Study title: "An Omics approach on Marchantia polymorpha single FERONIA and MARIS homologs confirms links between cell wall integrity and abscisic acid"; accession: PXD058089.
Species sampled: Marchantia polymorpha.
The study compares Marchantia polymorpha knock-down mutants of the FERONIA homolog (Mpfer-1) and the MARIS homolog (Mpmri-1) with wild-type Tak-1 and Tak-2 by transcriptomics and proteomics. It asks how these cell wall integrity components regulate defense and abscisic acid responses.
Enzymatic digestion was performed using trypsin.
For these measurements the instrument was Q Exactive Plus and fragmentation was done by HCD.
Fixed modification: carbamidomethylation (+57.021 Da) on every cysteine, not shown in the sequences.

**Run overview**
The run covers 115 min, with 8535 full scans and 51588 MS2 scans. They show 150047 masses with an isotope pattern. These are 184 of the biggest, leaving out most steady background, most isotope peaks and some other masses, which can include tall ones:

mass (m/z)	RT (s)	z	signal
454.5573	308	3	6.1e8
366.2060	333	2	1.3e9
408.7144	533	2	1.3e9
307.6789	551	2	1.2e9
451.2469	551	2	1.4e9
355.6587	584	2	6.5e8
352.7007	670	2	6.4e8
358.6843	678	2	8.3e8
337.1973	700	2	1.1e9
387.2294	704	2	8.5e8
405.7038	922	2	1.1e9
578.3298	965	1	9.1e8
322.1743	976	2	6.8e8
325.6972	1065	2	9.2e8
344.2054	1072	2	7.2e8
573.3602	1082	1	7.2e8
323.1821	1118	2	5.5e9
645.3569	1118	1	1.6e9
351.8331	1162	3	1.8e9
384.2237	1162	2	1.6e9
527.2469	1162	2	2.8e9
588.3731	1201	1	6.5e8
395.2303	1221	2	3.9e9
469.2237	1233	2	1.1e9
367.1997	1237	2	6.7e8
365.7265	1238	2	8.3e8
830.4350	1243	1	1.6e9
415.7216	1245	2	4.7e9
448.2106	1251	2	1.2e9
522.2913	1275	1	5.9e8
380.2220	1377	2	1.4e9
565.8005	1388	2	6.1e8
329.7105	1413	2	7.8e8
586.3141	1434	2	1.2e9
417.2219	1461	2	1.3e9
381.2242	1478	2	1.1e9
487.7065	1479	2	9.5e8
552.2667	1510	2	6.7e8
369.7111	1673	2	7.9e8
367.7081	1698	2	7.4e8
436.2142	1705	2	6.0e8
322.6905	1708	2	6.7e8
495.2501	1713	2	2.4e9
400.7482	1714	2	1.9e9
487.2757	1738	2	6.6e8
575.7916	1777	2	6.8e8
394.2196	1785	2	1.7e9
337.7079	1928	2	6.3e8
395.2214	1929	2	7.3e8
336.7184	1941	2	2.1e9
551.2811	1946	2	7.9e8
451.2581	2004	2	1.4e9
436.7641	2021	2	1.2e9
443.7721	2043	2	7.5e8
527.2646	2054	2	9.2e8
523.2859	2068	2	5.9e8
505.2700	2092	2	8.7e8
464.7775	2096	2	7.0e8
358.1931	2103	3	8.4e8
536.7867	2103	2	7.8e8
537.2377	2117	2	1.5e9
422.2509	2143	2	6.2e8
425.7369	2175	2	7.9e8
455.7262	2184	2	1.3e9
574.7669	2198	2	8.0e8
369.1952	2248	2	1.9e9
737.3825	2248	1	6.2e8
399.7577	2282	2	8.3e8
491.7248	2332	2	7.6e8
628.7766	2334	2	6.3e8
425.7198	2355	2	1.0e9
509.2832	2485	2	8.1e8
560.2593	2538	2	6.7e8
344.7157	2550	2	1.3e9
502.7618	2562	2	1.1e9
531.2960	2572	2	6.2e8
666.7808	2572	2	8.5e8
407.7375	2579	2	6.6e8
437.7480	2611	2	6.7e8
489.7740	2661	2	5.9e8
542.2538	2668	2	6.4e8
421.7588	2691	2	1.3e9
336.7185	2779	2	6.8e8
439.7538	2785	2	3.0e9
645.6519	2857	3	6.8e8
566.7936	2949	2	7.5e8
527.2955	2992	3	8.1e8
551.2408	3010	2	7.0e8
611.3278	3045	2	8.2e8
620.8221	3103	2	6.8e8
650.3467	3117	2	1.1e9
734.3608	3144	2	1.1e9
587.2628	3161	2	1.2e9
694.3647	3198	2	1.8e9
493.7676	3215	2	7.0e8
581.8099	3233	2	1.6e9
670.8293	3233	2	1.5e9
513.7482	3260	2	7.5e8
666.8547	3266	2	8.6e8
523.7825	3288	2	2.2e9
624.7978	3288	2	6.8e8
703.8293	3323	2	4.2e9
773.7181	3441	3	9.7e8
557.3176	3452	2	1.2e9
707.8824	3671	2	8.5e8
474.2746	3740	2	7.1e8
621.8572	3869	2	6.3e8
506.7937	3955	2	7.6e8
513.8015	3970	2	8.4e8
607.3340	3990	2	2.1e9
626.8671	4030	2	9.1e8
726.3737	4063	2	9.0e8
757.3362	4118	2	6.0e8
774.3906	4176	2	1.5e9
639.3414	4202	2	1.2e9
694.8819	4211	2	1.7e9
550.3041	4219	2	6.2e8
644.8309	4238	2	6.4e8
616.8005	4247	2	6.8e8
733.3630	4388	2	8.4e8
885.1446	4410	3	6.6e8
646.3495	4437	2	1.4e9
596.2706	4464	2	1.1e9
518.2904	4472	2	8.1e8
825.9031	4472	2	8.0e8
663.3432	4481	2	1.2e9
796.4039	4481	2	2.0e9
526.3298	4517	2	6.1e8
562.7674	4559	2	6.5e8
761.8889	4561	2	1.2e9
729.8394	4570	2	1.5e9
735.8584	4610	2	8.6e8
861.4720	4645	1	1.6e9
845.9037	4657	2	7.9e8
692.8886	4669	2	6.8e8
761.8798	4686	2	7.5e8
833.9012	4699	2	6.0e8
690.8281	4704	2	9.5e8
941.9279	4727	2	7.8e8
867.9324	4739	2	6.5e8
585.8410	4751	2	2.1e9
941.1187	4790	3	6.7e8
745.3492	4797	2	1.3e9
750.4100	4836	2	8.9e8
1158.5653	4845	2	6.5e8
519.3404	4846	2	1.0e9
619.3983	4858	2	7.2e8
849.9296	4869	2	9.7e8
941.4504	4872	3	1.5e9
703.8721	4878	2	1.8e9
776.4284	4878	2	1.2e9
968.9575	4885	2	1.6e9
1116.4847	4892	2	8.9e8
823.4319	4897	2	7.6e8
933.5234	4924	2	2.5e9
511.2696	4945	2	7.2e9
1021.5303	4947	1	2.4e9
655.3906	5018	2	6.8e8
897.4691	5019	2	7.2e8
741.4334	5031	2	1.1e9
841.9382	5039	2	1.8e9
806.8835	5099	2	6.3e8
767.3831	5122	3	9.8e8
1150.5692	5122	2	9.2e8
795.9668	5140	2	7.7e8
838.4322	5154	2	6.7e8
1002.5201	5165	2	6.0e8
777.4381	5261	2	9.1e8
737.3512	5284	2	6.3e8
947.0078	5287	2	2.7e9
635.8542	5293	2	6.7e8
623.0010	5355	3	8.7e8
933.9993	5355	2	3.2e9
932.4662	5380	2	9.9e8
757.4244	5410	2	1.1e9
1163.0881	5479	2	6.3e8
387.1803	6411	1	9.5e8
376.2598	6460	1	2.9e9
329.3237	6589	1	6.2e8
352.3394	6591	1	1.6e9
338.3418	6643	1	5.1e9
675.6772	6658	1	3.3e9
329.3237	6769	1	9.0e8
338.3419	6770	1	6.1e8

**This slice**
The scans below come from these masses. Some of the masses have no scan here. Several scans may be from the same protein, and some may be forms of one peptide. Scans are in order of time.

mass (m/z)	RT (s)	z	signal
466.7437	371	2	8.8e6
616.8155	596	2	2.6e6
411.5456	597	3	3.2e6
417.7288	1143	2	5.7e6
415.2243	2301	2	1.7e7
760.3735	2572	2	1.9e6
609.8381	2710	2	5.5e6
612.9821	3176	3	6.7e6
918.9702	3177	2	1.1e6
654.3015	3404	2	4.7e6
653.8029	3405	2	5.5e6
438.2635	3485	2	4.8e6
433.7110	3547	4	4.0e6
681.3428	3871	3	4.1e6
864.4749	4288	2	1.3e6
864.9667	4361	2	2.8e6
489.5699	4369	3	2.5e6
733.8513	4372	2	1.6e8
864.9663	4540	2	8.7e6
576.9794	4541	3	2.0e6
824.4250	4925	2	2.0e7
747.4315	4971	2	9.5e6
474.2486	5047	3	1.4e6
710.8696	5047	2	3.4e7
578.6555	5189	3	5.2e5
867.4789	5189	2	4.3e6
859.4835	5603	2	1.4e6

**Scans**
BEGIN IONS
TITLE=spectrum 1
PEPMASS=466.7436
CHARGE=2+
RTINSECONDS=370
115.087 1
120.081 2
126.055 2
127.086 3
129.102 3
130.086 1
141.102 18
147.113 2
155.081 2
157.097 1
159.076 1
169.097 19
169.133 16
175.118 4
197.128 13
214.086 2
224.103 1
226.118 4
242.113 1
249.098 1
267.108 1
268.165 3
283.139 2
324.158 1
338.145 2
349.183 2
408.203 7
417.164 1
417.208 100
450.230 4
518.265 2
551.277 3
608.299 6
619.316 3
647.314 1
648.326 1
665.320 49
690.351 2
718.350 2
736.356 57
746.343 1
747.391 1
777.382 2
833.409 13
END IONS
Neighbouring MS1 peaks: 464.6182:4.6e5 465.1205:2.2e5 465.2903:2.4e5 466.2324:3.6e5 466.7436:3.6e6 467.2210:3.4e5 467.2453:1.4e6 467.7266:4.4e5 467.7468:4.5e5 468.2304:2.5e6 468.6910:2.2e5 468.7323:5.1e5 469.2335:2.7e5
Candidate peptides:
- VPAGGTTSSR (almost certain)
Assignments: 141.102 (PA-CO internal) | 159.076 (GT internal) | 169.097 (PA internal) | 169.133 (a2) | 175.118 (y1) | 197.128 (b2) | 226.118 (PAG internal) | 268.165 (b3) | 283.139 (PAGG internal) | 324.158 (y7-H2O++) | 349.183 (y3) | 408.203 (y9-H2O++) | 417.208 (y9++) | 450.230 (y4) | 551.277 (y5) | 608.299 (y6) | 647.314 (y7-H2O) | 665.320 (y7) | 718.350 (y8-H2O) | 736.356 (y8) | 833.409 (y9)

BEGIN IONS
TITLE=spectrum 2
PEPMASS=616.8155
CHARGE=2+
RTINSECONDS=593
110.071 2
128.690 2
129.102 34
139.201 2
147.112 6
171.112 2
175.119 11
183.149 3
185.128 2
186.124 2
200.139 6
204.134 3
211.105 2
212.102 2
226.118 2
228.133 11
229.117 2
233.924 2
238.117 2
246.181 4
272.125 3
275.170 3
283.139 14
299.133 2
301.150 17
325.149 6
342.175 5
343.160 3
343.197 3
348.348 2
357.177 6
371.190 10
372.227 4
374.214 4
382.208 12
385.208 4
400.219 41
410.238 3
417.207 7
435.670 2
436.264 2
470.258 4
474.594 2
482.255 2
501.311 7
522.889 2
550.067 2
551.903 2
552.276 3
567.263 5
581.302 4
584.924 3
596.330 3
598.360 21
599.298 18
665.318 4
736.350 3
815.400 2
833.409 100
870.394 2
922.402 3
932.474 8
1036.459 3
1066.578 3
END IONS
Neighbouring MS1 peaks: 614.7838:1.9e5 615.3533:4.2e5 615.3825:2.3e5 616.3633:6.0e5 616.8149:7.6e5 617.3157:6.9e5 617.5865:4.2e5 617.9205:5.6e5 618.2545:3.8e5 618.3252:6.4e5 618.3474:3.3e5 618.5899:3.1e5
Against scan 1, the neutral mass is about 300.14 Da heavier. The peaks in common include scan 1's y1, y7, y8, y9 and y9++.
Candidate peptides:
- DGKVPAGGTTSSR (highly likely)
Assignments: 175.119 (y1) | 186.124 (GK internal) | 226.118 (PAG internal) | 283.139 (b3-H2O) | 301.150 (b3) | 382.208 (b4-H2O) | 400.219 (b4) | 417.207 (y9++) | 665.318 (y7) | 736.350 (y8) | 815.400 (y9-H2O) | 833.409 (y9) | 932.474 (y10)

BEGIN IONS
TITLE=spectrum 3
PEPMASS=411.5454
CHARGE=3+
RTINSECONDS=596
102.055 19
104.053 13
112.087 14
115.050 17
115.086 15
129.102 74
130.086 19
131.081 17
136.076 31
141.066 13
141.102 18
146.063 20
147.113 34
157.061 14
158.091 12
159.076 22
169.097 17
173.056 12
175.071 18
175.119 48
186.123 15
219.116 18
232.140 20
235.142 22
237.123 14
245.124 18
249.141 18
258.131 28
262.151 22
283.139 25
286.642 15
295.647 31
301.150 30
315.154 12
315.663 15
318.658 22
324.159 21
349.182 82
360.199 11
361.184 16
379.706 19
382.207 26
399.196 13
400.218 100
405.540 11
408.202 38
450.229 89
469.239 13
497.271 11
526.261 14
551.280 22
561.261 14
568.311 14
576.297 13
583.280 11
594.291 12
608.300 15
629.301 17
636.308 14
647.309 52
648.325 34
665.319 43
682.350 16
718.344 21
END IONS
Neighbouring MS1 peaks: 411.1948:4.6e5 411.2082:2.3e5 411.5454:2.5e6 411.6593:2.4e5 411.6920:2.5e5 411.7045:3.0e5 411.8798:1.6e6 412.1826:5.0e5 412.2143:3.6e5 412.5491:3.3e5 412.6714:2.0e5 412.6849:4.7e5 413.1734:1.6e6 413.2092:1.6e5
Same neutral mass as scan 2, at another charge and at about the same time. Recurring here: that scan's b3, b4, y1 and y7.
Candidate peptides:
- DGKVPAGGTTSSR (almost certain)
Assignments: 112.087 (imm R-NH3) | 115.050 (GG internal) | 131.081 (GT-CO internal) | 141.066 (GT-H2O internal) | 141.102 (PA-CO internal) | 157.061 (SS-H2O internal) | 158.091 (y1-NH3) | 159.076 (GT internal) | 169.097 (PA internal) | 173.056 (b2) | 175.071 (SS internal) | 175.119 (y1) | 186.123 (GK internal) | 245.124 (y2-NH3) | 249.141 (b5++) | 262.151 (y2) | 283.139 (b3-H2O) | 295.647 (y6-H2O++) | 301.150 (b3) | 324.159 (y7-H2O++) | 349.182 (y3) | 382.207 (b4-H2O) | 400.218 (b4) | 405.540 (parent-H2O+++) | 408.202 (y9-H2O++) | 450.229 (y4) | 497.271 (b5) | 551.280 (y5) | 568.311 (b6) | 608.300 (y6) | 647.309 (y7-H2O) | 665.319 (y7) | 682.350 (b8) | 718.344 (y8-H2O)

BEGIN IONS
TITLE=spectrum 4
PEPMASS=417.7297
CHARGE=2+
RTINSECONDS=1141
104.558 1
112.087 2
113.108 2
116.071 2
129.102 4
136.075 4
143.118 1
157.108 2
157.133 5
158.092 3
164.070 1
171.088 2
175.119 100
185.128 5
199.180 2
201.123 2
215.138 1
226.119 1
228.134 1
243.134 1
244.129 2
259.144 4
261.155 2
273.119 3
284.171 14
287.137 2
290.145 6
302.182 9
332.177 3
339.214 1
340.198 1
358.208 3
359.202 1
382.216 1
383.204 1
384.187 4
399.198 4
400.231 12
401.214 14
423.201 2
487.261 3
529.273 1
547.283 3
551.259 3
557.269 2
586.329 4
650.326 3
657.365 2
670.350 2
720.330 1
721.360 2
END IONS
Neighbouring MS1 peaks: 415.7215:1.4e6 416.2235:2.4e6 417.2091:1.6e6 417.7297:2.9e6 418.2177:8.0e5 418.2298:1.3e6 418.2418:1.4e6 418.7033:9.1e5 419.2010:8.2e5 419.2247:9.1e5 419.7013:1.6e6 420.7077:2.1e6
Candidate peptides:
- LAVQTM(+15.99)R (almost certain)
Assignments: 112.087 (imm R-NH3) | 157.108 (y1-H2O) | 157.133 (a2) | 158.092 (y1-NH3) | 175.119 (y1) | 185.128 (b2) | 228.134 (VQ internal) | 359.202 (y3-CH4SO) | 423.201 (y3) | 487.261 (y4-CH4SO) | 551.259 (y4) | 586.329 (y5-CH4SO) | 650.326 (y5) | 657.365 (y6-CH4SO) | 721.360 (y6)

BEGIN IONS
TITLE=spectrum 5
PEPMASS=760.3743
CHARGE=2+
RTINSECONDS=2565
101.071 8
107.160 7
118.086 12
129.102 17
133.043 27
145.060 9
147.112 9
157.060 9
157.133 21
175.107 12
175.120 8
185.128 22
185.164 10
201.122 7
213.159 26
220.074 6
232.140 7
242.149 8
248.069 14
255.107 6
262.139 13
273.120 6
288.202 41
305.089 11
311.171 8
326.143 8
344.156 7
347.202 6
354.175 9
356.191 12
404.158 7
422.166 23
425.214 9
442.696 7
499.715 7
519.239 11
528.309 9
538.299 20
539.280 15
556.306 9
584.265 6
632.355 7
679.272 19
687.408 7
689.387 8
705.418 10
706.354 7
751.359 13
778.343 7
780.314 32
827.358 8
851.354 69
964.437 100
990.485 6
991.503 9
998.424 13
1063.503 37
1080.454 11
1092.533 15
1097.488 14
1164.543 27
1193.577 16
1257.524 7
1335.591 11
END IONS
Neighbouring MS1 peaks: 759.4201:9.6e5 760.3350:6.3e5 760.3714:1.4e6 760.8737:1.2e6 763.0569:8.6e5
Candidate peptides:
- LAGNTVIATCGGEEK (almost certain)
Assignments: 129.102 (y1-H2O) | 133.043 (imm C(cam)) | 147.112 (y1) | 157.133 (a2) | 185.128 (b2) | 185.164 (VI-CO internal) | 201.122 (TV internal) | 213.159 (VI internal) | 242.149 (b3) | 255.107 (GNT-H2O internal) | 273.120 (GNT internal) | 344.156 (AGNT internal) | 356.191 (b4) | 519.239 (y5) | 528.309 (a6) | 538.299 (b6-H2O) | 539.280 (b6-NH3) | 556.306 (b6) | 679.272 (y6) | 751.359 (parent-H2O++) | 780.314 (y7) | 851.354 (y8) | 964.437 (y9) | 1063.503 (y10) | 1164.543 (y11)
Probably mixed in: NPQEAHTYGVCSGV (2+), giving 118.086 (y1) | 175.107 (y2) | 262.139 (y3) | 422.166 (y4) | 778.343 (b7) | 998.424 (b9) | 1257.524 (b11)

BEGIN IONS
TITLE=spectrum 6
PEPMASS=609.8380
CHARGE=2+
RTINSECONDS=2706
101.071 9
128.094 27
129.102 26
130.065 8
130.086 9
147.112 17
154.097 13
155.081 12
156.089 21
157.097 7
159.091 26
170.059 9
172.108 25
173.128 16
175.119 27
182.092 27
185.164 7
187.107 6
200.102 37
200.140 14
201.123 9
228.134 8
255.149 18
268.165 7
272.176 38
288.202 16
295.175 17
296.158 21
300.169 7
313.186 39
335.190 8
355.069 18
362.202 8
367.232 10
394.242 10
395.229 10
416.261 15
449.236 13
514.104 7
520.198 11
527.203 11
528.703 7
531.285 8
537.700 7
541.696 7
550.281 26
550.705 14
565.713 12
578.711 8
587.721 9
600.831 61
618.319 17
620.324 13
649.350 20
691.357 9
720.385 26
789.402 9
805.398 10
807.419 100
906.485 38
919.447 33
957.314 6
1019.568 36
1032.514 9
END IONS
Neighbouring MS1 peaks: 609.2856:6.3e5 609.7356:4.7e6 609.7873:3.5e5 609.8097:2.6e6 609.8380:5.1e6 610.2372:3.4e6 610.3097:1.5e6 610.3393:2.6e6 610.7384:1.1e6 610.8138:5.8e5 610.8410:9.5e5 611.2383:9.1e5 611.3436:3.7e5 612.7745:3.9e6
Candidate peptides:
- QALVSAVTSGSAK (almost certain)
Assignments: 101.071 (a1) | 129.102 (y1-H2O) | 130.086 (y1-NH3) | 147.112 (y1) | 172.108 (a2) | 182.092 (b2-H2O) | 187.107 (VS internal) | 200.102 (b2) | 200.140 (y2-H2O) | 201.123 (y2-NH3) | 295.175 (b3-H2O) | 296.158 (b3-NH3) | 313.186 (b3) | 362.202 (y4) | 394.242 (b4-H2O) | 395.229 (b4-NH3) | 449.236 (y5) | 550.281 (y6) | 600.831 (parent-H2O++) | 649.350 (y7) | 720.385 (y8) | 789.402 (y9-H2O) | 807.419 (y9) | 906.485 (y10) | 1019.568 (y11)

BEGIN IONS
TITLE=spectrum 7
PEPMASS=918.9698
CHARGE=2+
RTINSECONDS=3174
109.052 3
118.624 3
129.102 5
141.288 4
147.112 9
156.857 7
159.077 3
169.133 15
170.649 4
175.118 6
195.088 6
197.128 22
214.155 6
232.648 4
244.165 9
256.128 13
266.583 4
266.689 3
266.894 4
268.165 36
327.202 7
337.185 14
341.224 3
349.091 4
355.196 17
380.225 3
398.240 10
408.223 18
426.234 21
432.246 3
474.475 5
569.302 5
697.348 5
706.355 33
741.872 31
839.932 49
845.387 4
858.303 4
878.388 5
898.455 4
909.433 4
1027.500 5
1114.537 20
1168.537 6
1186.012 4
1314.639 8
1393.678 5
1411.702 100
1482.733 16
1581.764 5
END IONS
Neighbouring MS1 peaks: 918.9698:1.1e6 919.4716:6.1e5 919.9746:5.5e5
Candidate peptides:
- SAPVAPSISESEIHSTPK (almost certain)
Assignments: 129.102 (y1-H2O) | 147.112 (y1) | 159.077 (b2) | 169.133 (PV-CO internal) | 197.128 (PV internal) | 244.165 (y2) | 256.128 (b3) | 268.165 (APV internal) | 327.202 (y3-H2O) | 337.185 (b4-H2O) | 355.196 (b4) | 398.240 (a5) | 408.223 (b5-H2O) | 426.234 (b5) | 432.246 (y4) | 569.302 (y5) | 697.348 (y13-H2O++) | 706.355 (y13++) | 741.872 (y14++) | 839.932 (y16++) | 898.455 (y8) | 1027.500 (y9) | 1114.537 (y10) | 1314.639 (y12) | 1393.678 (y13-H2O) | 1411.702 (y13) | 1482.733 (y14)

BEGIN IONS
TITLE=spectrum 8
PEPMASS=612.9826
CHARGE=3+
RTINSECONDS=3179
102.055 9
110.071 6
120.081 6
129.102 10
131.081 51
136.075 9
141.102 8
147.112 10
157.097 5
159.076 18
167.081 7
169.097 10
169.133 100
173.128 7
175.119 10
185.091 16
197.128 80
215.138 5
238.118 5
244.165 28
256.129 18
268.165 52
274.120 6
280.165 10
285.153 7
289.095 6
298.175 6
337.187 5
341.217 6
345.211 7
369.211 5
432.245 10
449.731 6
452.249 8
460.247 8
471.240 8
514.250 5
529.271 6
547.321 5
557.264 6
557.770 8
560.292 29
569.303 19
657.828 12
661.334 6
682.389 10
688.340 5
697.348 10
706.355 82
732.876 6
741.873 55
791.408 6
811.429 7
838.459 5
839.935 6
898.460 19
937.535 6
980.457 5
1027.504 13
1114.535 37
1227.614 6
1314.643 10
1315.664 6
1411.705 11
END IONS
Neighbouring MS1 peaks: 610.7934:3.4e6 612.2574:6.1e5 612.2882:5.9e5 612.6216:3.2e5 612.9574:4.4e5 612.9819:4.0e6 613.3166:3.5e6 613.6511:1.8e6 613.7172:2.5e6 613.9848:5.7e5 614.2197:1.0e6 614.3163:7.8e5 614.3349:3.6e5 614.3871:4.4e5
Same neutral mass as scan 7, in a different charge state and at about the same time. Shared peaks include scan 7's y8, y9, y10, y12, y13, y13++, y14++ and y16++.
Candidate peptides:
- SAPVAPSISESEIHSTPK (almost certain)
Assignments: 102.055 (imm E) | 110.071 (imm H) | 129.102 (y1-H2O) | 131.081 (a2) | 141.102 (AP-CO internal) | 147.112 (y1) | 157.097 (PS-CO internal) | 159.076 (b2) | 167.081 (PS-H2O internal) | 169.097 (AP internal) | 169.133 (PV-CO internal) | 185.091 (PS internal) | 197.128 (PV internal) | 238.118 (b3-H2O) | 244.165 (y2) | 256.129 (b3) | 268.165 (APV internal) | 280.165 (PSI-H2O internal) | 285.153 (y5++) | 298.175 (PSI internal) | 337.187 (b4-H2O) | 345.211 (y3) | 369.211 (APSI internal) | 432.245 (y4) | 449.731 (y8++) | 452.249 (PVAPS internal) | 514.250 (y9++) | 557.770 (y10++) | 560.292 (y16+++) | 569.303 (y5) | 657.828 (y12++) | 682.389 (y6) | 697.348 (y13-H2O++) | 706.355 (y13++) | 741.873 (y14++) | 791.408 (y15++) | 811.429 (y7) | 839.935 (y16++) | 898.460 (y8) | 1027.504 (y9) | 1114.535 (y10) | 1227.614 (y11) | 1314.643 (y12) | 1411.705 (y13)

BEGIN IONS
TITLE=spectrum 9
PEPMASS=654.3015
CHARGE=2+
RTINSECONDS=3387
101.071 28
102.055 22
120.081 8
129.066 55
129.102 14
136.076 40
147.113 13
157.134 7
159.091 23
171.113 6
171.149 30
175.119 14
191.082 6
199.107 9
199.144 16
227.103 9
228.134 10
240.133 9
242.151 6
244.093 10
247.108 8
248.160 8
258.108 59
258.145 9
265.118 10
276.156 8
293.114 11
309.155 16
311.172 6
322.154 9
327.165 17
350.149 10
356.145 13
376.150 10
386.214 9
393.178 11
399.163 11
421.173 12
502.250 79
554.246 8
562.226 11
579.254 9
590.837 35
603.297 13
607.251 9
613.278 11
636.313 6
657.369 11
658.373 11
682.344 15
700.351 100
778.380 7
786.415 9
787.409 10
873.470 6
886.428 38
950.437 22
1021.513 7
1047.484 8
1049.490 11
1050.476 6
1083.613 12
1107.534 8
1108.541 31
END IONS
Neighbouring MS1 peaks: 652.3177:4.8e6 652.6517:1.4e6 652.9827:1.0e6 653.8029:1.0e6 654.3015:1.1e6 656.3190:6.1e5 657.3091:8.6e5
Candidate peptides:
- GAEYWPTPEEK at M+1 (almost certain)
Assignments: 101.071 (a2) | 102.055 (imm E) | 129.066 (b2) | 129.102 (y1-H2O) | 136.076 (imm Y) | 147.113 (y1) | 159.091 (imm W) | 171.113 (PT-CO internal) | 199.107 (PT internal) | 227.103 (PE internal) | 258.108 (b3) | 258.145 (y2-H2O) | 265.118 (EY-CO internal) | 276.156 (y2) | 293.114 (EY internal) | 322.154 (YW-CO internal) | 350.149 (YW internal) | 356.145 (PEE internal) | 393.178 (a4) | 421.173 (b4) | 502.250 (y4) | 554.246 (PTPEE internal) | 579.254 (a5) | 603.297 (y5) | 607.251 (b5) | 682.344 (y6-H2O) | 700.351 (y6) | 886.428 (y7) | 1049.490 (y8)

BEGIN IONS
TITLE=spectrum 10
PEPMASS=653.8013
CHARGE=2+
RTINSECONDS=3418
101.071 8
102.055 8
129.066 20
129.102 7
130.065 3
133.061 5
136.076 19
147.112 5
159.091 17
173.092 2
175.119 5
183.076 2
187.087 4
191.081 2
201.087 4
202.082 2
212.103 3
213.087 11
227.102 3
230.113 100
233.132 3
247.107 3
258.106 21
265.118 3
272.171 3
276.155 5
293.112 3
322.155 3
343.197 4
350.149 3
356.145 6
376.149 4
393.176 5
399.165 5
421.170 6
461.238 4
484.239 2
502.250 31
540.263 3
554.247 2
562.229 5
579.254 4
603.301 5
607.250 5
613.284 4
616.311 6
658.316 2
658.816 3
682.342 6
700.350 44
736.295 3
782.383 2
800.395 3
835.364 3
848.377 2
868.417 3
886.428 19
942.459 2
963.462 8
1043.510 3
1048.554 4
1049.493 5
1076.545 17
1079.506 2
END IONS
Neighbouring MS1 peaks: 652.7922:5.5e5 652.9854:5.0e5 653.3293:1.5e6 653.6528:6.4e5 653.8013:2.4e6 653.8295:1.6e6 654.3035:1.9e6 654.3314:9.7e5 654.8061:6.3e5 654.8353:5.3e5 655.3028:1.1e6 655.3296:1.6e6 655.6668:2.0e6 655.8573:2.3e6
Candidate peptides:
- GAEYWPTPEEK (almost certain)
Assignments: 101.071 (a2) | 102.055 (imm E) | 129.066 (b2) | 129.102 (y1-H2O) | 136.076 (imm Y) | 147.112 (y1) | 159.091 (imm W) | 173.092 (AE-CO internal) | 183.076 (AE-H2O internal) | 201.087 (AE internal) | 227.102 (PE internal) | 230.113 (a3) | 258.106 (b3) | 265.118 (EY-CO internal) | 276.155 (y2) | 293.112 (EY internal) | 322.155 (YW-CO internal) | 350.149 (YW internal) | 356.145 (PEE internal) | 393.176 (a4) | 421.170 (b4) | 484.239 (y4-H2O) | 502.250 (y4) | 554.247 (PTPEE internal) | 579.254 (a5) | 603.301 (y5) | 607.250 (b5) | 682.342 (y6-H2O) | 700.350 (y6) | 868.417 (y7-H2O) | 886.428 (y7) | 1049.493 (y8)

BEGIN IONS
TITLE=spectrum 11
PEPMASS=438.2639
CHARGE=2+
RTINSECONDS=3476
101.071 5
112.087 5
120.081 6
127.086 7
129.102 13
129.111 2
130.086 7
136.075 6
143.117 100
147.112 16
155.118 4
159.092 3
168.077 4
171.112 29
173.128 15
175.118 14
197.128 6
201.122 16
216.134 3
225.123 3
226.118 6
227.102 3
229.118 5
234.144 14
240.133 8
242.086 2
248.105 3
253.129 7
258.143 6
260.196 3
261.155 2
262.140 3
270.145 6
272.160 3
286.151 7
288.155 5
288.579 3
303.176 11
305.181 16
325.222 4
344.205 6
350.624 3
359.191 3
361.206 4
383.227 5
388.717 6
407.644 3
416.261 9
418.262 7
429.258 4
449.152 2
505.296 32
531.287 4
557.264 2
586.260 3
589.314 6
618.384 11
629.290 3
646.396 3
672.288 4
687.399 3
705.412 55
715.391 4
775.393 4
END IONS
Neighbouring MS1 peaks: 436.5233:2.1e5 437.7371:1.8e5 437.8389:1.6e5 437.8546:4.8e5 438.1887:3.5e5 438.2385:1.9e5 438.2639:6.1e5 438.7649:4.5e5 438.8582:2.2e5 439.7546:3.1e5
Candidate peptides:
- GLSLSLASK (almost certain)
Assignments: 129.102 (y1-H2O) | 130.086 (y1-NH3) | 143.117 (a2) | 147.112 (y1) | 171.112 (b2) | 201.122 (y4-NH3++) | 216.134 (y2-H2O) | 234.144 (y2) | 240.133 (b3-H2O) | 258.143 (b3) | 272.160 (SLA internal) | 288.155 (y3-NH3) | 305.181 (y3) | 344.205 (y7-H2O++) | 359.191 (SLAS internal) | 418.262 (y4) | 429.258 (parent-H2O++) | 505.296 (y5) | 618.384 (y6) | 687.399 (y7-H2O) | 705.412 (y7)

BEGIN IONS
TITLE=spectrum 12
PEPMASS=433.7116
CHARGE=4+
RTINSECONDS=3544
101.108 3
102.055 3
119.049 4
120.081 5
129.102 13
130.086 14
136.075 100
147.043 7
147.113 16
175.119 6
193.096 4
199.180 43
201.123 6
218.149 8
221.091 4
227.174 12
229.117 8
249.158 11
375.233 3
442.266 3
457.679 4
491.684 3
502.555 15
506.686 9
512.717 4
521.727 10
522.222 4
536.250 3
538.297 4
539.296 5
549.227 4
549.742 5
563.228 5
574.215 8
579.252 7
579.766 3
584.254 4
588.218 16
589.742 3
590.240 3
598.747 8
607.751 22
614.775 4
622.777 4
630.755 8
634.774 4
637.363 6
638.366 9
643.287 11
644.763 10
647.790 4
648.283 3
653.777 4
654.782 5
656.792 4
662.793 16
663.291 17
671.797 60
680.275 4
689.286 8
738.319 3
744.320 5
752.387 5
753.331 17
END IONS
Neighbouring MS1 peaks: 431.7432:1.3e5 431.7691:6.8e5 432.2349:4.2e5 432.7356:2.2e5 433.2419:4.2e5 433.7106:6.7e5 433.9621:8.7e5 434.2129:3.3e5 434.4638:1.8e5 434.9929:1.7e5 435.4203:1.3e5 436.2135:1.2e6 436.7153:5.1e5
Candidate peptides:
- IIYGGSVNAANSSELAK + a calcium ion in place of two protons (+37.947 Da) (site open) (about even)
Assignments: 101.108 (imm K) | 129.102 (y1-H2O) | 130.086 (y1-NH3) | 136.075 (imm Y) | 147.113 (y1) | 193.096 (YG-CO internal) | 199.180 (a2) | 201.123 (y2-NH3) | 218.149 (y2) | 221.091 (YG internal) | 227.174 (b2) | 512.717 (y10-H2O++) | 521.727 (y10++) | 614.775 (y12++) | 634.774 (y13-NH3++) | 643.287 (y13++) | 662.793 (y14-H2O++) | 663.291 (y14-NH3++) | 671.797 (y14++) | 744.320 (y15-H2O++) | 753.331 (y15++)

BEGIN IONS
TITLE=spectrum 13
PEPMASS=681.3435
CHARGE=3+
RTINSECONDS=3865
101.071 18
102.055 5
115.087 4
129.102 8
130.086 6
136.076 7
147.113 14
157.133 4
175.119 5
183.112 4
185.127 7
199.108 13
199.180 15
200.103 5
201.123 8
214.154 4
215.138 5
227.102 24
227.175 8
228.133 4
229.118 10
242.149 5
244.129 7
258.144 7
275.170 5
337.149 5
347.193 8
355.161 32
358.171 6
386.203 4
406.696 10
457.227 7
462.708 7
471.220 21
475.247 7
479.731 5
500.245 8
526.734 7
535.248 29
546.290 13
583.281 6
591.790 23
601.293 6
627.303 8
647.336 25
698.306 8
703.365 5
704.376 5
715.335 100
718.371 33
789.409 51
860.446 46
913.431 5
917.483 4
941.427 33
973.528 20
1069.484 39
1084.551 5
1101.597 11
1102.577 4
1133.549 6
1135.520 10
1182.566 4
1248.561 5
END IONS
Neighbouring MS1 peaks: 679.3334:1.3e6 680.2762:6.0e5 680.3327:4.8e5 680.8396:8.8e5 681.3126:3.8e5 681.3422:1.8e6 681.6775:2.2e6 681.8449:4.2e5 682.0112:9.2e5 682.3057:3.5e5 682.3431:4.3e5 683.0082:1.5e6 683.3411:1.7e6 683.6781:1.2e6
Candidate peptides:
- DRVETNPEQLAAATAQAEK (almost certain)
Assignments: 101.071 (imm Q) | 102.055 (imm E) | 129.102 (y1-H2O) | 130.086 (y1-NH3) | 147.113 (y1) | 157.133 (LA-CO internal) | 185.127 (LA internal) | 199.108 (PE-CO internal) | 200.103 (AQ internal) | 201.123 (VE-CO internal) | 214.154 (QL-CO internal) | 227.102 (PE internal) | 229.118 (VE internal) | 242.149 (QL internal) | 244.129 (AAT internal) | 258.144 (y2-H2O) | 337.149 (PEQ-H2O internal) | 347.193 (y3) | 355.161 (PEQ internal) | 358.171 (b6++) | 386.203 (y8-H2O++) | 406.696 (b7++) | 462.708 (b8-NH3++) | 471.220 (b8++) | 475.247 (y4) | 500.245 (b4) | 526.734 (b9-NH3++) | 535.248 (b9++) | 546.290 (y5) | 583.281 (b5-H2O) | 591.790 (b10++) | 601.293 (b5) | 627.303 (b11++) | 647.336 (y6) | 698.306 (b6-NH3) | 715.335 (b6) | 718.371 (y7) | 789.409 (y8) | 860.446 (y9) | 913.431 (a8) | 941.427 (b8) | 973.528 (y10) | 1069.484 (b9) | 1084.551 (y11-NH3) | 1101.597 (y11) | 1182.566 (b10)

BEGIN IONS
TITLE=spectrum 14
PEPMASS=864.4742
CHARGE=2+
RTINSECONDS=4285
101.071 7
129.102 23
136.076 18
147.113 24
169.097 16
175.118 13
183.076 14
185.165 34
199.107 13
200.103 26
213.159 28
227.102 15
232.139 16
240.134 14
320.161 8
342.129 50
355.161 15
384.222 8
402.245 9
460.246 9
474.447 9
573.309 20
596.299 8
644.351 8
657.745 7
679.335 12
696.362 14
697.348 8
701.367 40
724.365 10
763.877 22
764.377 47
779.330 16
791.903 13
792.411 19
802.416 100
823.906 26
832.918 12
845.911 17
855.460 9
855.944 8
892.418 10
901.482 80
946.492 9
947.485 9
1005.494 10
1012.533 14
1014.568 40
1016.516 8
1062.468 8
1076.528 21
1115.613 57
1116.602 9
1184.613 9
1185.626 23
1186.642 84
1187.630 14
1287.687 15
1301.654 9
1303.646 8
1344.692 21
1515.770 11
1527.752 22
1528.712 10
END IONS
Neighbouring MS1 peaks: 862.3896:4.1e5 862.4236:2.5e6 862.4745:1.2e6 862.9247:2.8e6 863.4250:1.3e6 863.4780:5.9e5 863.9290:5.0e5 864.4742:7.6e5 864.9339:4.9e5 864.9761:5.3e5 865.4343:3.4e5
Candidate peptides:
- VLGNGTATLVTGAGNGIGR (almost certain)
Assignments: 175.118 (y1) | 185.165 (a2) | 213.159 (b2) | 232.139 (y2) | 384.222 (b4) | 402.245 (y4) | 573.309 (y6) | 596.299 (b7-NH3) | 644.351 (y7) | 696.362 (b8-H2O) | 697.348 (b8-NH3) | 701.367 (y8) | 802.416 (y9) | 855.460 (parent-H2O++) | 901.482 (y10) | 1014.568 (y11) | 1115.613 (y12) | 1186.642 (y13) | 1287.687 (y14) | 1515.770 (y17)

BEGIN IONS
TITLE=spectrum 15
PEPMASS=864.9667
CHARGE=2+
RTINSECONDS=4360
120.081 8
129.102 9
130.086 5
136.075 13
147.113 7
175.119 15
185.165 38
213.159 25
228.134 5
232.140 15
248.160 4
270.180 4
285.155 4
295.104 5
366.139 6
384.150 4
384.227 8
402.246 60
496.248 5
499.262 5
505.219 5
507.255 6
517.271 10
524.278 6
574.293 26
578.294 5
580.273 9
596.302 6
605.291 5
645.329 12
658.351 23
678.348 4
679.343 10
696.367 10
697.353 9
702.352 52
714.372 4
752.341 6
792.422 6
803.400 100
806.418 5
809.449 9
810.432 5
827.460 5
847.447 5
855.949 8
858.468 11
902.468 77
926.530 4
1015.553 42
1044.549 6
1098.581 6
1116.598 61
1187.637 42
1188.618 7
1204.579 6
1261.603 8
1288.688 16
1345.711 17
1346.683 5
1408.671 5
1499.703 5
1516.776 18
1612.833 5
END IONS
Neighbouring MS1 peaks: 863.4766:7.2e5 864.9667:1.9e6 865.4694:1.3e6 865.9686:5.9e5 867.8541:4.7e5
Against scan 14, this peptide measures about 0.98 Da heavier. The peaks in common include that scan's b2, b4, y1, y2 and y4. Moved by the same mass: that scan's y6 to 574.293, y7 to 645.329, y8 to 702.352, y9 to 803.400, y10 to 902.468.
Candidate peptides:
- VLGNGTATLVTGAGN(+0.98)GIGR (almost certain)
Assignments: 175.119 (y1) | 185.165 (a2) | 213.159 (b2) | 228.134 (GIG internal) | 232.140 (y2) | 270.180 (b3) | 285.155 (LGN internal) | 384.227 (b4) | 402.246 (y4) | 517.271 (y5) | 524.278 (b6-H2O) | 574.293 (y6) | 596.302 (b7-NH3) | 645.329 (y7) | 696.367 (b8-H2O) | 697.353 (b8-NH3) | 702.352 (y8) | 714.372 (b8) | 803.400 (y9) | 806.418 (y18-H2O++) | 809.449 (b9-H2O) | 810.432 (b9-NH3) | 827.460 (b9) | 902.468 (y10) | 926.530 (b10) | 1015.553 (y11) | 1098.581 (y12-H2O) | 1116.598 (y12) | 1187.637 (y13) | 1288.688 (y14) | 1345.711 (y15) | 1516.776 (y17) | 1612.833 (y18-NH3)

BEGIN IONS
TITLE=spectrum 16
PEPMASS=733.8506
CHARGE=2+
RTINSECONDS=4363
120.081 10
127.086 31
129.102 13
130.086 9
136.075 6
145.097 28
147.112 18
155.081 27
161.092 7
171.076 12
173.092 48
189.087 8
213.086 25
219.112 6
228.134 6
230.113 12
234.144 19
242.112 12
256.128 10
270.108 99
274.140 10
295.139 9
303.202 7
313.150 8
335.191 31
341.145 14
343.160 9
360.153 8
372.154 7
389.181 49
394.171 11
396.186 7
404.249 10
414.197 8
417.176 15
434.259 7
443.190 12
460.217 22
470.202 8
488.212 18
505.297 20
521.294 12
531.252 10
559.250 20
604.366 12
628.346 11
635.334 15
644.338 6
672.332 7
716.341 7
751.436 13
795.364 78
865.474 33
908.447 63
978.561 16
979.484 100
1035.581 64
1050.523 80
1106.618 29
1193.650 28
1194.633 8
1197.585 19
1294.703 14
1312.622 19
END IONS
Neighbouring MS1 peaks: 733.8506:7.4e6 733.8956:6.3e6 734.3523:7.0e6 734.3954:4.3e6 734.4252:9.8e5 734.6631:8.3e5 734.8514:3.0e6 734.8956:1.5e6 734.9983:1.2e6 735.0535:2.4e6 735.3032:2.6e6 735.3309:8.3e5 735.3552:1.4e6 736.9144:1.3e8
Candidate peptides:
- GPDFAAICNSVTSK (almost certain)
Assignments: 120.081 (imm F) | 127.086 (a2) | 129.102 (y1-H2O) | 130.086 (y1-NH3) | 147.112 (y1) | 155.081 (b2) | 161.092 (TS-CO internal) | 171.076 (TS-H2O internal) | 189.087 (TS internal) | 213.086 (PD internal) | 219.112 (FA internal) | 234.144 (y2) | 242.112 (a3) | 270.108 (b3) | 335.191 (y3) | 360.153 (PDF internal) | 389.181 (y7-H2O++) | 417.176 (b4) | 434.259 (y4) | 460.217 (a5) | 470.202 (b5-H2O) | 488.212 (b5) | 521.294 (y5) | 531.252 (a6) | 559.250 (b6) | 635.334 (y6) | 644.338 (a7) | 672.332 (b7) | 795.364 (y7) | 908.447 (y8) | 979.484 (y9) | 1050.523 (y10) | 1197.585 (y11) | 1312.622 (y12)

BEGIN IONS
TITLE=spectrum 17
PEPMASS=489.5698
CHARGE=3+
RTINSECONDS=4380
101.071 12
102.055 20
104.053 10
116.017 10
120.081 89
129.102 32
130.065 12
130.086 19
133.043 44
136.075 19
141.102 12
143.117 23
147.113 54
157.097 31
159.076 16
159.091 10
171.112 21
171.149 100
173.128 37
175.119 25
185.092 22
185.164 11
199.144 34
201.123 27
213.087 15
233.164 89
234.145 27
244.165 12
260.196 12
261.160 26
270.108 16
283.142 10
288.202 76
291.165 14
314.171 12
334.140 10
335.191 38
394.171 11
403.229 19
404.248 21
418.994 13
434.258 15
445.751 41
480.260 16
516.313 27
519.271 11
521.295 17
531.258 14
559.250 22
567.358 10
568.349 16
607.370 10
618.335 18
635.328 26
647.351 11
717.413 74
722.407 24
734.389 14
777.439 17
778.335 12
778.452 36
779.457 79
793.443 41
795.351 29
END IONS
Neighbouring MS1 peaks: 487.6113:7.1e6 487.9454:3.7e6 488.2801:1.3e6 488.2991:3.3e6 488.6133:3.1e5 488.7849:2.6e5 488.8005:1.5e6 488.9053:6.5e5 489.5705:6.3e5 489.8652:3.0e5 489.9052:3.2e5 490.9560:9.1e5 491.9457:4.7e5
Same neutral mass as scan 16, in a different charge state and at about the same time. Shared peaks include that scan's b3, b6, y1, y2, y3, y4, y5 and y6.
Candidate peptides:
- GPDFAAICNSVTSK (almost certain)
Assignments: 120.081 (imm F) | 129.102 (y1-H2O) | 130.086 (y1-NH3) | 133.043 (imm C(cam)) | 147.113 (y1) | 234.145 (y2) | 270.108 (b3) | 334.140 (DFA internal) | 335.191 (y3) | 434.258 (y4) | 521.295 (y5) | 531.258 (a6) | 559.250 (b6) | 635.328 (y6) | 778.335 (y7-NH3)

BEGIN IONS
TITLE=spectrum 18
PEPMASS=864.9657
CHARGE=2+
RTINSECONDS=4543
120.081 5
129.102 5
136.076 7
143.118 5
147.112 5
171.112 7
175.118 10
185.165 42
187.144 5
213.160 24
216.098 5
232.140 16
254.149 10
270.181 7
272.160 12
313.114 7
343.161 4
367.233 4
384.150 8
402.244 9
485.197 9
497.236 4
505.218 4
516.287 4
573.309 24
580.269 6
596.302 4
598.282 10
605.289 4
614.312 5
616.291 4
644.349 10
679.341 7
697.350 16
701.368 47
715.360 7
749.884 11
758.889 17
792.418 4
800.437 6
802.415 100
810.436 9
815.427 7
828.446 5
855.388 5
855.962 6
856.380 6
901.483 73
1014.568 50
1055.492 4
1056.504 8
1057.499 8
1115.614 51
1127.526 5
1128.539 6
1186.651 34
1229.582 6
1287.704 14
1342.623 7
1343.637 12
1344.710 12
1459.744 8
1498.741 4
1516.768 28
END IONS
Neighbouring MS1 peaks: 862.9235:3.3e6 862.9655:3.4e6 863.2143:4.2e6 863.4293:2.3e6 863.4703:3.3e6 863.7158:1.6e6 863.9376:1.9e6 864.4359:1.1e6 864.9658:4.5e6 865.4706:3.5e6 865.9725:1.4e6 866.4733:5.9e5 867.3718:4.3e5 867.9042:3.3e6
The same precursor as scan 15, but 3 min later. A modification may sit on another residue here, which would move the fragments between the two sites. Recurring here: scan 15's b2, b3, y1, y2, y4 and y17.
Candidate peptides:
- VLGN(+0.98)GTATLVTGAGNGIGR (almost certain)
Assignments: 143.118 (LG-CO internal) | 171.112 (LG internal) | 175.118 (y1) | 185.165 (a2) | 213.160 (b2) | 232.140 (y2) | 270.181 (b3) | 343.161 (LGN(+0.98)G internal) | 402.244 (y4) | 516.287 (y5) | 573.309 (y6) | 596.302 (b7-H2O) | 614.312 (b7) | 644.349 (y7) | 697.350 (b8-H2O) | 701.368 (y8) | 715.360 (b8) | 749.884 (y17-H2O++) | 758.889 (y17++) | 802.415 (y9) | 810.436 (b9-H2O) | 815.427 (y18++) | 828.446 (b9) | 855.962 (parent-H2O++) | 901.483 (y10) | 1014.568 (y11) | 1115.614 (y12) | 1186.651 (y13) | 1287.704 (y14) | 1344.710 (y15) | 1459.744 (y16) | 1516.768 (y17)

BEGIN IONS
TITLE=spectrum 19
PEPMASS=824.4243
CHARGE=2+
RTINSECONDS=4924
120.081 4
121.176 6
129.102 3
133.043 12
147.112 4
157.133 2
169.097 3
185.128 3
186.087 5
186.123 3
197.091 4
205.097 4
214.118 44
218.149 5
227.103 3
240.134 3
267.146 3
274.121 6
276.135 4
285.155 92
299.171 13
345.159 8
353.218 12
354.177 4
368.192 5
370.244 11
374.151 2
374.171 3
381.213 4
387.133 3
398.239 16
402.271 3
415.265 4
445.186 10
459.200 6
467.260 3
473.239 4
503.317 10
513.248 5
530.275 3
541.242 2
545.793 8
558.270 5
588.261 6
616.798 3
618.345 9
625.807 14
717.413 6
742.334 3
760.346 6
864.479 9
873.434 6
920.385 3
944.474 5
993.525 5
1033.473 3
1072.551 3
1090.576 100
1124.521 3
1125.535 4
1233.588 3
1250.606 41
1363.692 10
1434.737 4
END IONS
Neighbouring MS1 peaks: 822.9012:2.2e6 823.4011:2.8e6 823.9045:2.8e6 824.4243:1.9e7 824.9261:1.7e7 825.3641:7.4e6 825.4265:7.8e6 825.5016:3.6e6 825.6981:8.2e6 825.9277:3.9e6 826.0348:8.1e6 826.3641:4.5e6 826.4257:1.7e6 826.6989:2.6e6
Candidate peptides:
- VNALCPEFVDTALAK (almost certain)
Assignments: 120.081 (imm F) | 129.102 (y1-H2O) | 133.043 (imm C(cam)) | 147.112 (y1) | 157.133 (AL-CO internal) | 185.128 (AL internal) | 186.087 (NA internal) | 186.123 (a2) | 197.091 (b2-NH3) | 214.118 (b2) | 218.149 (y2) | 227.103 (PE internal) | 267.146 (b3-H2O) | 274.121 (LC internal) | 285.155 (b3) | 299.171 (NAL internal) | 345.159 (ALC internal) | 370.244 (a4) | 374.171 (PEF internal) | 381.213 (b4-NH3) | 387.133 (CPE internal) | 398.239 (b4) | 402.271 (y4) | 459.200 (NALC internal) | 473.239 (PEFV internal) | 503.317 (y5) | 530.275 (a5) | 541.242 (b5-NH3) | 545.793 (y10++) | 558.270 (b5) | 588.261 (PEFVD internal) | 616.798 (y11-H2O++) | 618.345 (y6) | 625.807 (y11++) | 717.413 (y7) | 864.479 (y8) | 993.525 (y9) | 1090.576 (y10) | 1233.588 (y11-NH3) | 1250.606 (y11) | 1363.692 (y12) | 1434.737 (y13)

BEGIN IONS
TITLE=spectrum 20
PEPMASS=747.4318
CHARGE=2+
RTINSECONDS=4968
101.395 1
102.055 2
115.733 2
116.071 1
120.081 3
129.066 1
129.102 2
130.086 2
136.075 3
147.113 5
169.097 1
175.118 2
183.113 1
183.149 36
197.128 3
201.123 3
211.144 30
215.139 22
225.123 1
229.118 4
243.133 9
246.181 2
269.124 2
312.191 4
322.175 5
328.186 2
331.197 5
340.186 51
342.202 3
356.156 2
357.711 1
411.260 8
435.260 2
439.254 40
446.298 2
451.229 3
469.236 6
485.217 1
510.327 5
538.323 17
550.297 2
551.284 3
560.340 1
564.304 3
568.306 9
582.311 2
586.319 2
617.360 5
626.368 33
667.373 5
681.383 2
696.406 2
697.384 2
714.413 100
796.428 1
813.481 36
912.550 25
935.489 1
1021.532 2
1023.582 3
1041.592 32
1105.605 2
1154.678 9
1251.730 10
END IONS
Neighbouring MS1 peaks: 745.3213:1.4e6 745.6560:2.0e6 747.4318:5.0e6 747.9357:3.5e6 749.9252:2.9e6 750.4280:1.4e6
Candidate peptides:
- EIPLEVVPGNSLVK (almost certain)
Assignments: 102.055 (a1) | 129.102 (y1-H2O) | 130.086 (y1-NH3) | 147.113 (y1) | 183.113 (SL-H2O internal) | 183.149 (IP-CO internal) | 197.128 (VP internal) | 201.123 (SL internal) | 211.144 (IP internal) | 215.139 (a2) | 225.123 (b2-H2O) | 229.118 (EV internal) | 243.133 (b2) | 246.181 (y2) | 269.124 (PGN internal) | 312.191 (a3) | 322.175 (b3-H2O) | 328.186 (EVV internal) | 340.186 (b3) | 342.202 (LEV internal) | 356.156 (PGNS internal) | 357.711 (y7++) | 435.260 (b4-H2O) | 439.254 (PLEV internal) | 446.298 (y4) | 538.323 (PLEVV internal) | 560.340 (y5) | 564.304 (b5-H2O) | 568.306 (PGNSLV internal) | 582.311 (b5) | 617.360 (y6) | 626.368 (y12++) | 681.383 (b6) | 696.406 (y7-H2O) | 697.384 (y7-NH3) | 714.413 (y7) | 813.481 (y8) | 912.550 (y9) | 1023.582 (y10-H2O) | 1041.592 (y10) | 1154.678 (y11) | 1251.730 (y12)

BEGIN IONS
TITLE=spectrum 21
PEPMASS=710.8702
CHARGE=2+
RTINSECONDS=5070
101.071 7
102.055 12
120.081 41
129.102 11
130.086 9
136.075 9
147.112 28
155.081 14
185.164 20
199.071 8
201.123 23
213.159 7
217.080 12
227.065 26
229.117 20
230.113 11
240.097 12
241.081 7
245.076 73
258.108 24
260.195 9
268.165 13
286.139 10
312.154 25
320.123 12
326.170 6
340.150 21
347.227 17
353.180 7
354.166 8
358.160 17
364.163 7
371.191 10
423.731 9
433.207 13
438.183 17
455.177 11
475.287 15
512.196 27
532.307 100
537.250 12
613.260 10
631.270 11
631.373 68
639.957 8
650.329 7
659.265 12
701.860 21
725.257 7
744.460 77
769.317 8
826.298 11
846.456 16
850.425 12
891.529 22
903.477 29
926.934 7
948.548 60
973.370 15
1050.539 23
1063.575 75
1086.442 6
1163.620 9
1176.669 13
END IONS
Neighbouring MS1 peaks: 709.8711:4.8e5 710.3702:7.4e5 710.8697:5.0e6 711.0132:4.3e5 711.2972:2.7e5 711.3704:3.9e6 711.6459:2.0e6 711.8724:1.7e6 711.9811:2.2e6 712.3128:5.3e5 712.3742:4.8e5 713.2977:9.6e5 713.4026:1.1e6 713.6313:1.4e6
Candidate peptides:
- EDIDGFLVGGASLK (almost certain)
Assignments: 102.055 (a1) | 120.081 (imm F) | 129.102 (y1-H2O) | 130.086 (y1-NH3) | 147.112 (y1) | 185.164 (LV-CO internal) | 201.123 (SL internal) | 213.159 (LV internal) | 217.080 (a2) | 227.065 (b2-H2O) | 229.117 (DI internal) | 245.076 (b2) | 260.195 (y2) | 286.139 (IDG internal) | 320.123 (DGF internal) | 340.150 (b3-H2O) | 347.227 (y3) | 358.160 (b3) | 433.207 (IDGF internal) | 455.177 (b4-H2O) | 475.287 (y5) | 512.196 (b5-H2O) | 532.307 (y6) | 631.373 (y7) | 659.265 (b6-H2O) | 701.860 (parent-H2O++) | 744.460 (y8) | 891.529 (y9) | 948.548 (y10) | 1063.575 (y11)

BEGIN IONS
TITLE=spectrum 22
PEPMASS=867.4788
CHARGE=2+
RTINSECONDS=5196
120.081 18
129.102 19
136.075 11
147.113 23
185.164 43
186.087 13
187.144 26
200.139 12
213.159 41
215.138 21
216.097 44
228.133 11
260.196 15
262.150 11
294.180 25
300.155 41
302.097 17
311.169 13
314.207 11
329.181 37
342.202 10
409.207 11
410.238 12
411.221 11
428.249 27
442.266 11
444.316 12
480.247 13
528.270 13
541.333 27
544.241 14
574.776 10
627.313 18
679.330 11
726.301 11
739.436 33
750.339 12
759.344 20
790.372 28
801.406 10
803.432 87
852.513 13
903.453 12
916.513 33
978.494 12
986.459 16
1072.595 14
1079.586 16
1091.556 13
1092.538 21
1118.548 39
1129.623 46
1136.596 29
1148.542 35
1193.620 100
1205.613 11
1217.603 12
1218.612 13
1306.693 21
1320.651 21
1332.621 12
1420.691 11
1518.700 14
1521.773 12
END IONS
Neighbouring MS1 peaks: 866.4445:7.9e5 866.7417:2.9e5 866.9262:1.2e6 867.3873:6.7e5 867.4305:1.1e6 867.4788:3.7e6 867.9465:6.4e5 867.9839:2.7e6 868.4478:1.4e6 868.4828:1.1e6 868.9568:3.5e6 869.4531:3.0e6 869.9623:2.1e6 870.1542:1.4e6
Candidate peptides:
- VITNLGGYLPM(+15.99)DAILK (almost certain)
Assignments: 129.102 (y1-H2O) | 136.075 (imm Y) | 147.113 (y1) | 185.164 (a2) | 213.159 (b2) | 228.133 (LGG internal) | 260.196 (y2) | 300.155 (DAI internal) | 311.169 (ITN-H2O internal) | 314.207 (b3) | 329.181 (ITN internal) | 410.238 (b4-H2O) | 411.221 (b4-NH3) | 428.249 (b4) | 442.266 (ITNL internal) | 444.316 (y4) | 541.333 (b5) | 544.241 (PM(+15.99)DAI internal) | 739.436 (y7-CH4SO) | 801.406 (b8-NH3) | 803.432 (y7) | 852.513 (y8-CH4SO) | 916.513 (y8) | 1072.595 (y10-CH4SO) | 1079.586 (y9) | 1129.623 (y11-CH4SO) | 1136.596 (y10) | 1193.620 (y11) | 1306.693 (y12)

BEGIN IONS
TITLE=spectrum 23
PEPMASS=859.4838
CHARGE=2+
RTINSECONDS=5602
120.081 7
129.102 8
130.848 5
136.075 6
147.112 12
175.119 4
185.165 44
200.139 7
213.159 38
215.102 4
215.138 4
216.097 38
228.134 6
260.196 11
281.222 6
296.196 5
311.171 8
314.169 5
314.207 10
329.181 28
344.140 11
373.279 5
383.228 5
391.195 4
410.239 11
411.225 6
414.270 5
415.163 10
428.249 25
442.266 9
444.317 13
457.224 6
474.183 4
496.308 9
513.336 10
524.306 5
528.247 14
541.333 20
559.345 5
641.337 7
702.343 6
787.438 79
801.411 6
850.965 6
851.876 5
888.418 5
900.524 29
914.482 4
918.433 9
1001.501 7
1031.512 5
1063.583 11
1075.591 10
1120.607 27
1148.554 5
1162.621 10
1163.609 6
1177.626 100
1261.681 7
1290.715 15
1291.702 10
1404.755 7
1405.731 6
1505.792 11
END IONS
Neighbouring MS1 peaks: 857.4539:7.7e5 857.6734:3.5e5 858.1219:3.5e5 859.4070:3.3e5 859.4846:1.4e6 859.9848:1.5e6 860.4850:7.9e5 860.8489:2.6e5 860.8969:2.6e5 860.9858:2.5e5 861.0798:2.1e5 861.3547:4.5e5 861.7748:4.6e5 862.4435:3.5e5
Relative to scan 22, the neutral mass is about 15.99 Da lighter. Shared peaks include that scan's b2, b3, b4, b5, y1, y2 and y4. Shifted by that mass: scan 22's y7 to 787.438, y8 to 900.524, y9 to 1063.583, y10 to 1120.607, y11 to 1177.626.
Candidate peptides:
- VITNLGGYLPMDAILK (almost certain)
Assignments: 129.102 (y1-H2O) | 136.075 (imm Y) | 147.112 (y1) | 185.165 (a2) | 200.139 (NL-CO internal) | 213.159 (b2) | 215.138 (IT internal) | 216.097 (TN internal) | 228.134 (NL internal) | 260.196 (y2) | 296.196 (b3-H2O) | 311.171 (ITN-H2O internal) | 314.207 (b3) | 329.181 (ITN internal) | 373.279 (y3) | 391.195 (LGGY internal) | 410.239 (b4-H2O) | 411.225 (b4-NH3) | 415.163 (PMDA internal) | 428.249 (b4) | 442.266 (ITNL internal) | 444.317 (y4) | 513.336 (a5) | 524.306 (b5-NH3) | 528.247 (PMDAI internal) | 541.333 (b5) | 559.345 (y5) | 787.438 (y7) | 801.411 (b8-NH3) | 850.965 (parent-NH3++) | 900.524 (y8) | 1063.583 (y9) | 1120.607 (y10) | 1177.626 (y11) | 1290.715 (y12) | 1404.755 (y13) | 1505.792 (y14)

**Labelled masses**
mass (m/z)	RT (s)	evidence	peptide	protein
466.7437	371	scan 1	VPAGGTTSSR	Chromatin target of PRMT1 protein C-terminal domain-containing protein (A0A176W7G7)
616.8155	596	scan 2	DGKVPAGGTTSSR	Chromatin target of PRMT1 protein C-terminal domain-containing protein (A0A176W7G7)
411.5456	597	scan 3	DGKVPAGGTTSSR	Chromatin target of PRMT1 protein C-terminal domain-containing protein (A0A176W7G7)
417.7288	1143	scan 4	LAVQTM(+15.99)R	Enoyl reductase (ER) domain-containing protein (A0AAF6BYZ1)
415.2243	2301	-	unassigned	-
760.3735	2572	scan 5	LAGNTVIATCGGEEK	Enoyl reductase (ER) domain-containing protein (A0AAF6BYZ1)
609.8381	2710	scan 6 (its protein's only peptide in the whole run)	QALVSAVTSGSAK	Dihydroorotase, mitochondrial (A0AAF6AR06) (rests on one peptide)
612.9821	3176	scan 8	SAPVAPSISESEIHSTPK	MPN domain-containing protein (A0AAF6BPG6)
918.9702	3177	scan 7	SAPVAPSISESEIHSTPK	MPN domain-containing protein (A0AAF6BPG6)
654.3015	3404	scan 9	GAEYWPTPEEK at M+1	Enoyl reductase (ER) domain-containing protein (A0AAF6BYZ1)
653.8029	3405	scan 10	GAEYWPTPEEK	Enoyl reductase (ER) domain-containing protein (A0AAF6BYZ1)
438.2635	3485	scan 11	GLSLSLASK	Enoyl reductase (ER) domain-containing protein (A0AAF6BYZ1)
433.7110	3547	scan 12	IIYGGSVNAANSSELAK, carrying a calcium ion in place of two protons (+37.947 Da) at an undetermined site (only a guess)	Triosephosphate isomerase (A0A176WM57), if the peptide is right
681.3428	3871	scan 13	DRVETNPEQLAAATAQAEK	MPN domain-containing protein (A0AAF6BPG6)
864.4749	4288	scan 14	VLGNGTATLVTGAGNGIGR	Enoyl reductase (ER) domain-containing protein (A0AAF6BYZ1)
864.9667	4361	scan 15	VLGNGTATLVTGAGN(+0.98)GIGR	Enoyl reductase (ER) domain-containing protein (A0AAF6BYZ1)
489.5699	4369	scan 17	GPDFAAICNSVTSK	Triosephosphate isomerase (A0A176WM57)
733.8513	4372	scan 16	GPDFAAICNSVTSK	Triosephosphate isomerase (A0A176WM57)
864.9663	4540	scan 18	VLGN(+0.98)GTATLVTGAGNGIGR	Enoyl reductase (ER) domain-containing protein (A0AAF6BYZ1)
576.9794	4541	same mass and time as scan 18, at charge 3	VLGN(+0.98)GTATLVTGAGNGIGR	Enoyl reductase (ER) domain-containing protein (A0AAF6BYZ1)
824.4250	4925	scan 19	VNALCPEFVDTALAK	Enoyl reductase (ER) domain-containing protein (A0AAF6BYZ1)
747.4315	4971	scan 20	EIPLEVVPGNSLVK	MPN domain-containing protein (A0AAF6BPG6)
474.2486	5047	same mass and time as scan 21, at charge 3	EDIDGFLVGGASLK	Triosephosphate isomerase (A0A176WM57)
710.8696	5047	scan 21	EDIDGFLVGGASLK	Triosephosphate isomerase (A0A176WM57)
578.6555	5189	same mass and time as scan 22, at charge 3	VITNLGGYLPM(+15.99)DAILK	Enoyl reductase (ER) domain-containing protein (A0AAF6BYZ1)
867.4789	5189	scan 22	VITNLGGYLPM(+15.99)DAILK	Enoyl reductase (ER) domain-containing protein (A0AAF6BYZ1)
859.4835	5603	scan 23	VITNLGGYLPMDAILK	Enoyl reductase (ER) domain-containing protein (A0AAF6BYZ1)

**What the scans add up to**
- Scans 1, 2 and 3: 2 peptides of Chromatin target of PRMT1 protein C-terminal domain-containing protein (AXG93_4577s1070, A0A176W7G7). These scans cover residues 745-757 of its 778 residues.
- Scans 4, 5, 9, 10, 11, 14, 15, 18, 19, 22 and 23: 7 peptides of Enoyl reductase (ER) domain-containing protein (Mp_7g12910, A0AAF6BYZ1). These scans cover residues 2-29, 137-143, 193-207, 213-228, 251-261 and 452-466 of its 632 residues.
- Scans 7, 8, 13 and 20: 3 peptides of MPN domain-containing protein (Mp_6g07290, A0AAF6BPG6). These scans cover residues 62-80, 173-190 and 250-263 of its 429 residues.
- Scans 16, 17 and 21: 2 peptides of Triosephosphate isomerase (AXG93_1467s1070, A0A176WM57). These scans cover residues 322-349 of its 353 residues. Scan 12 may belong here too.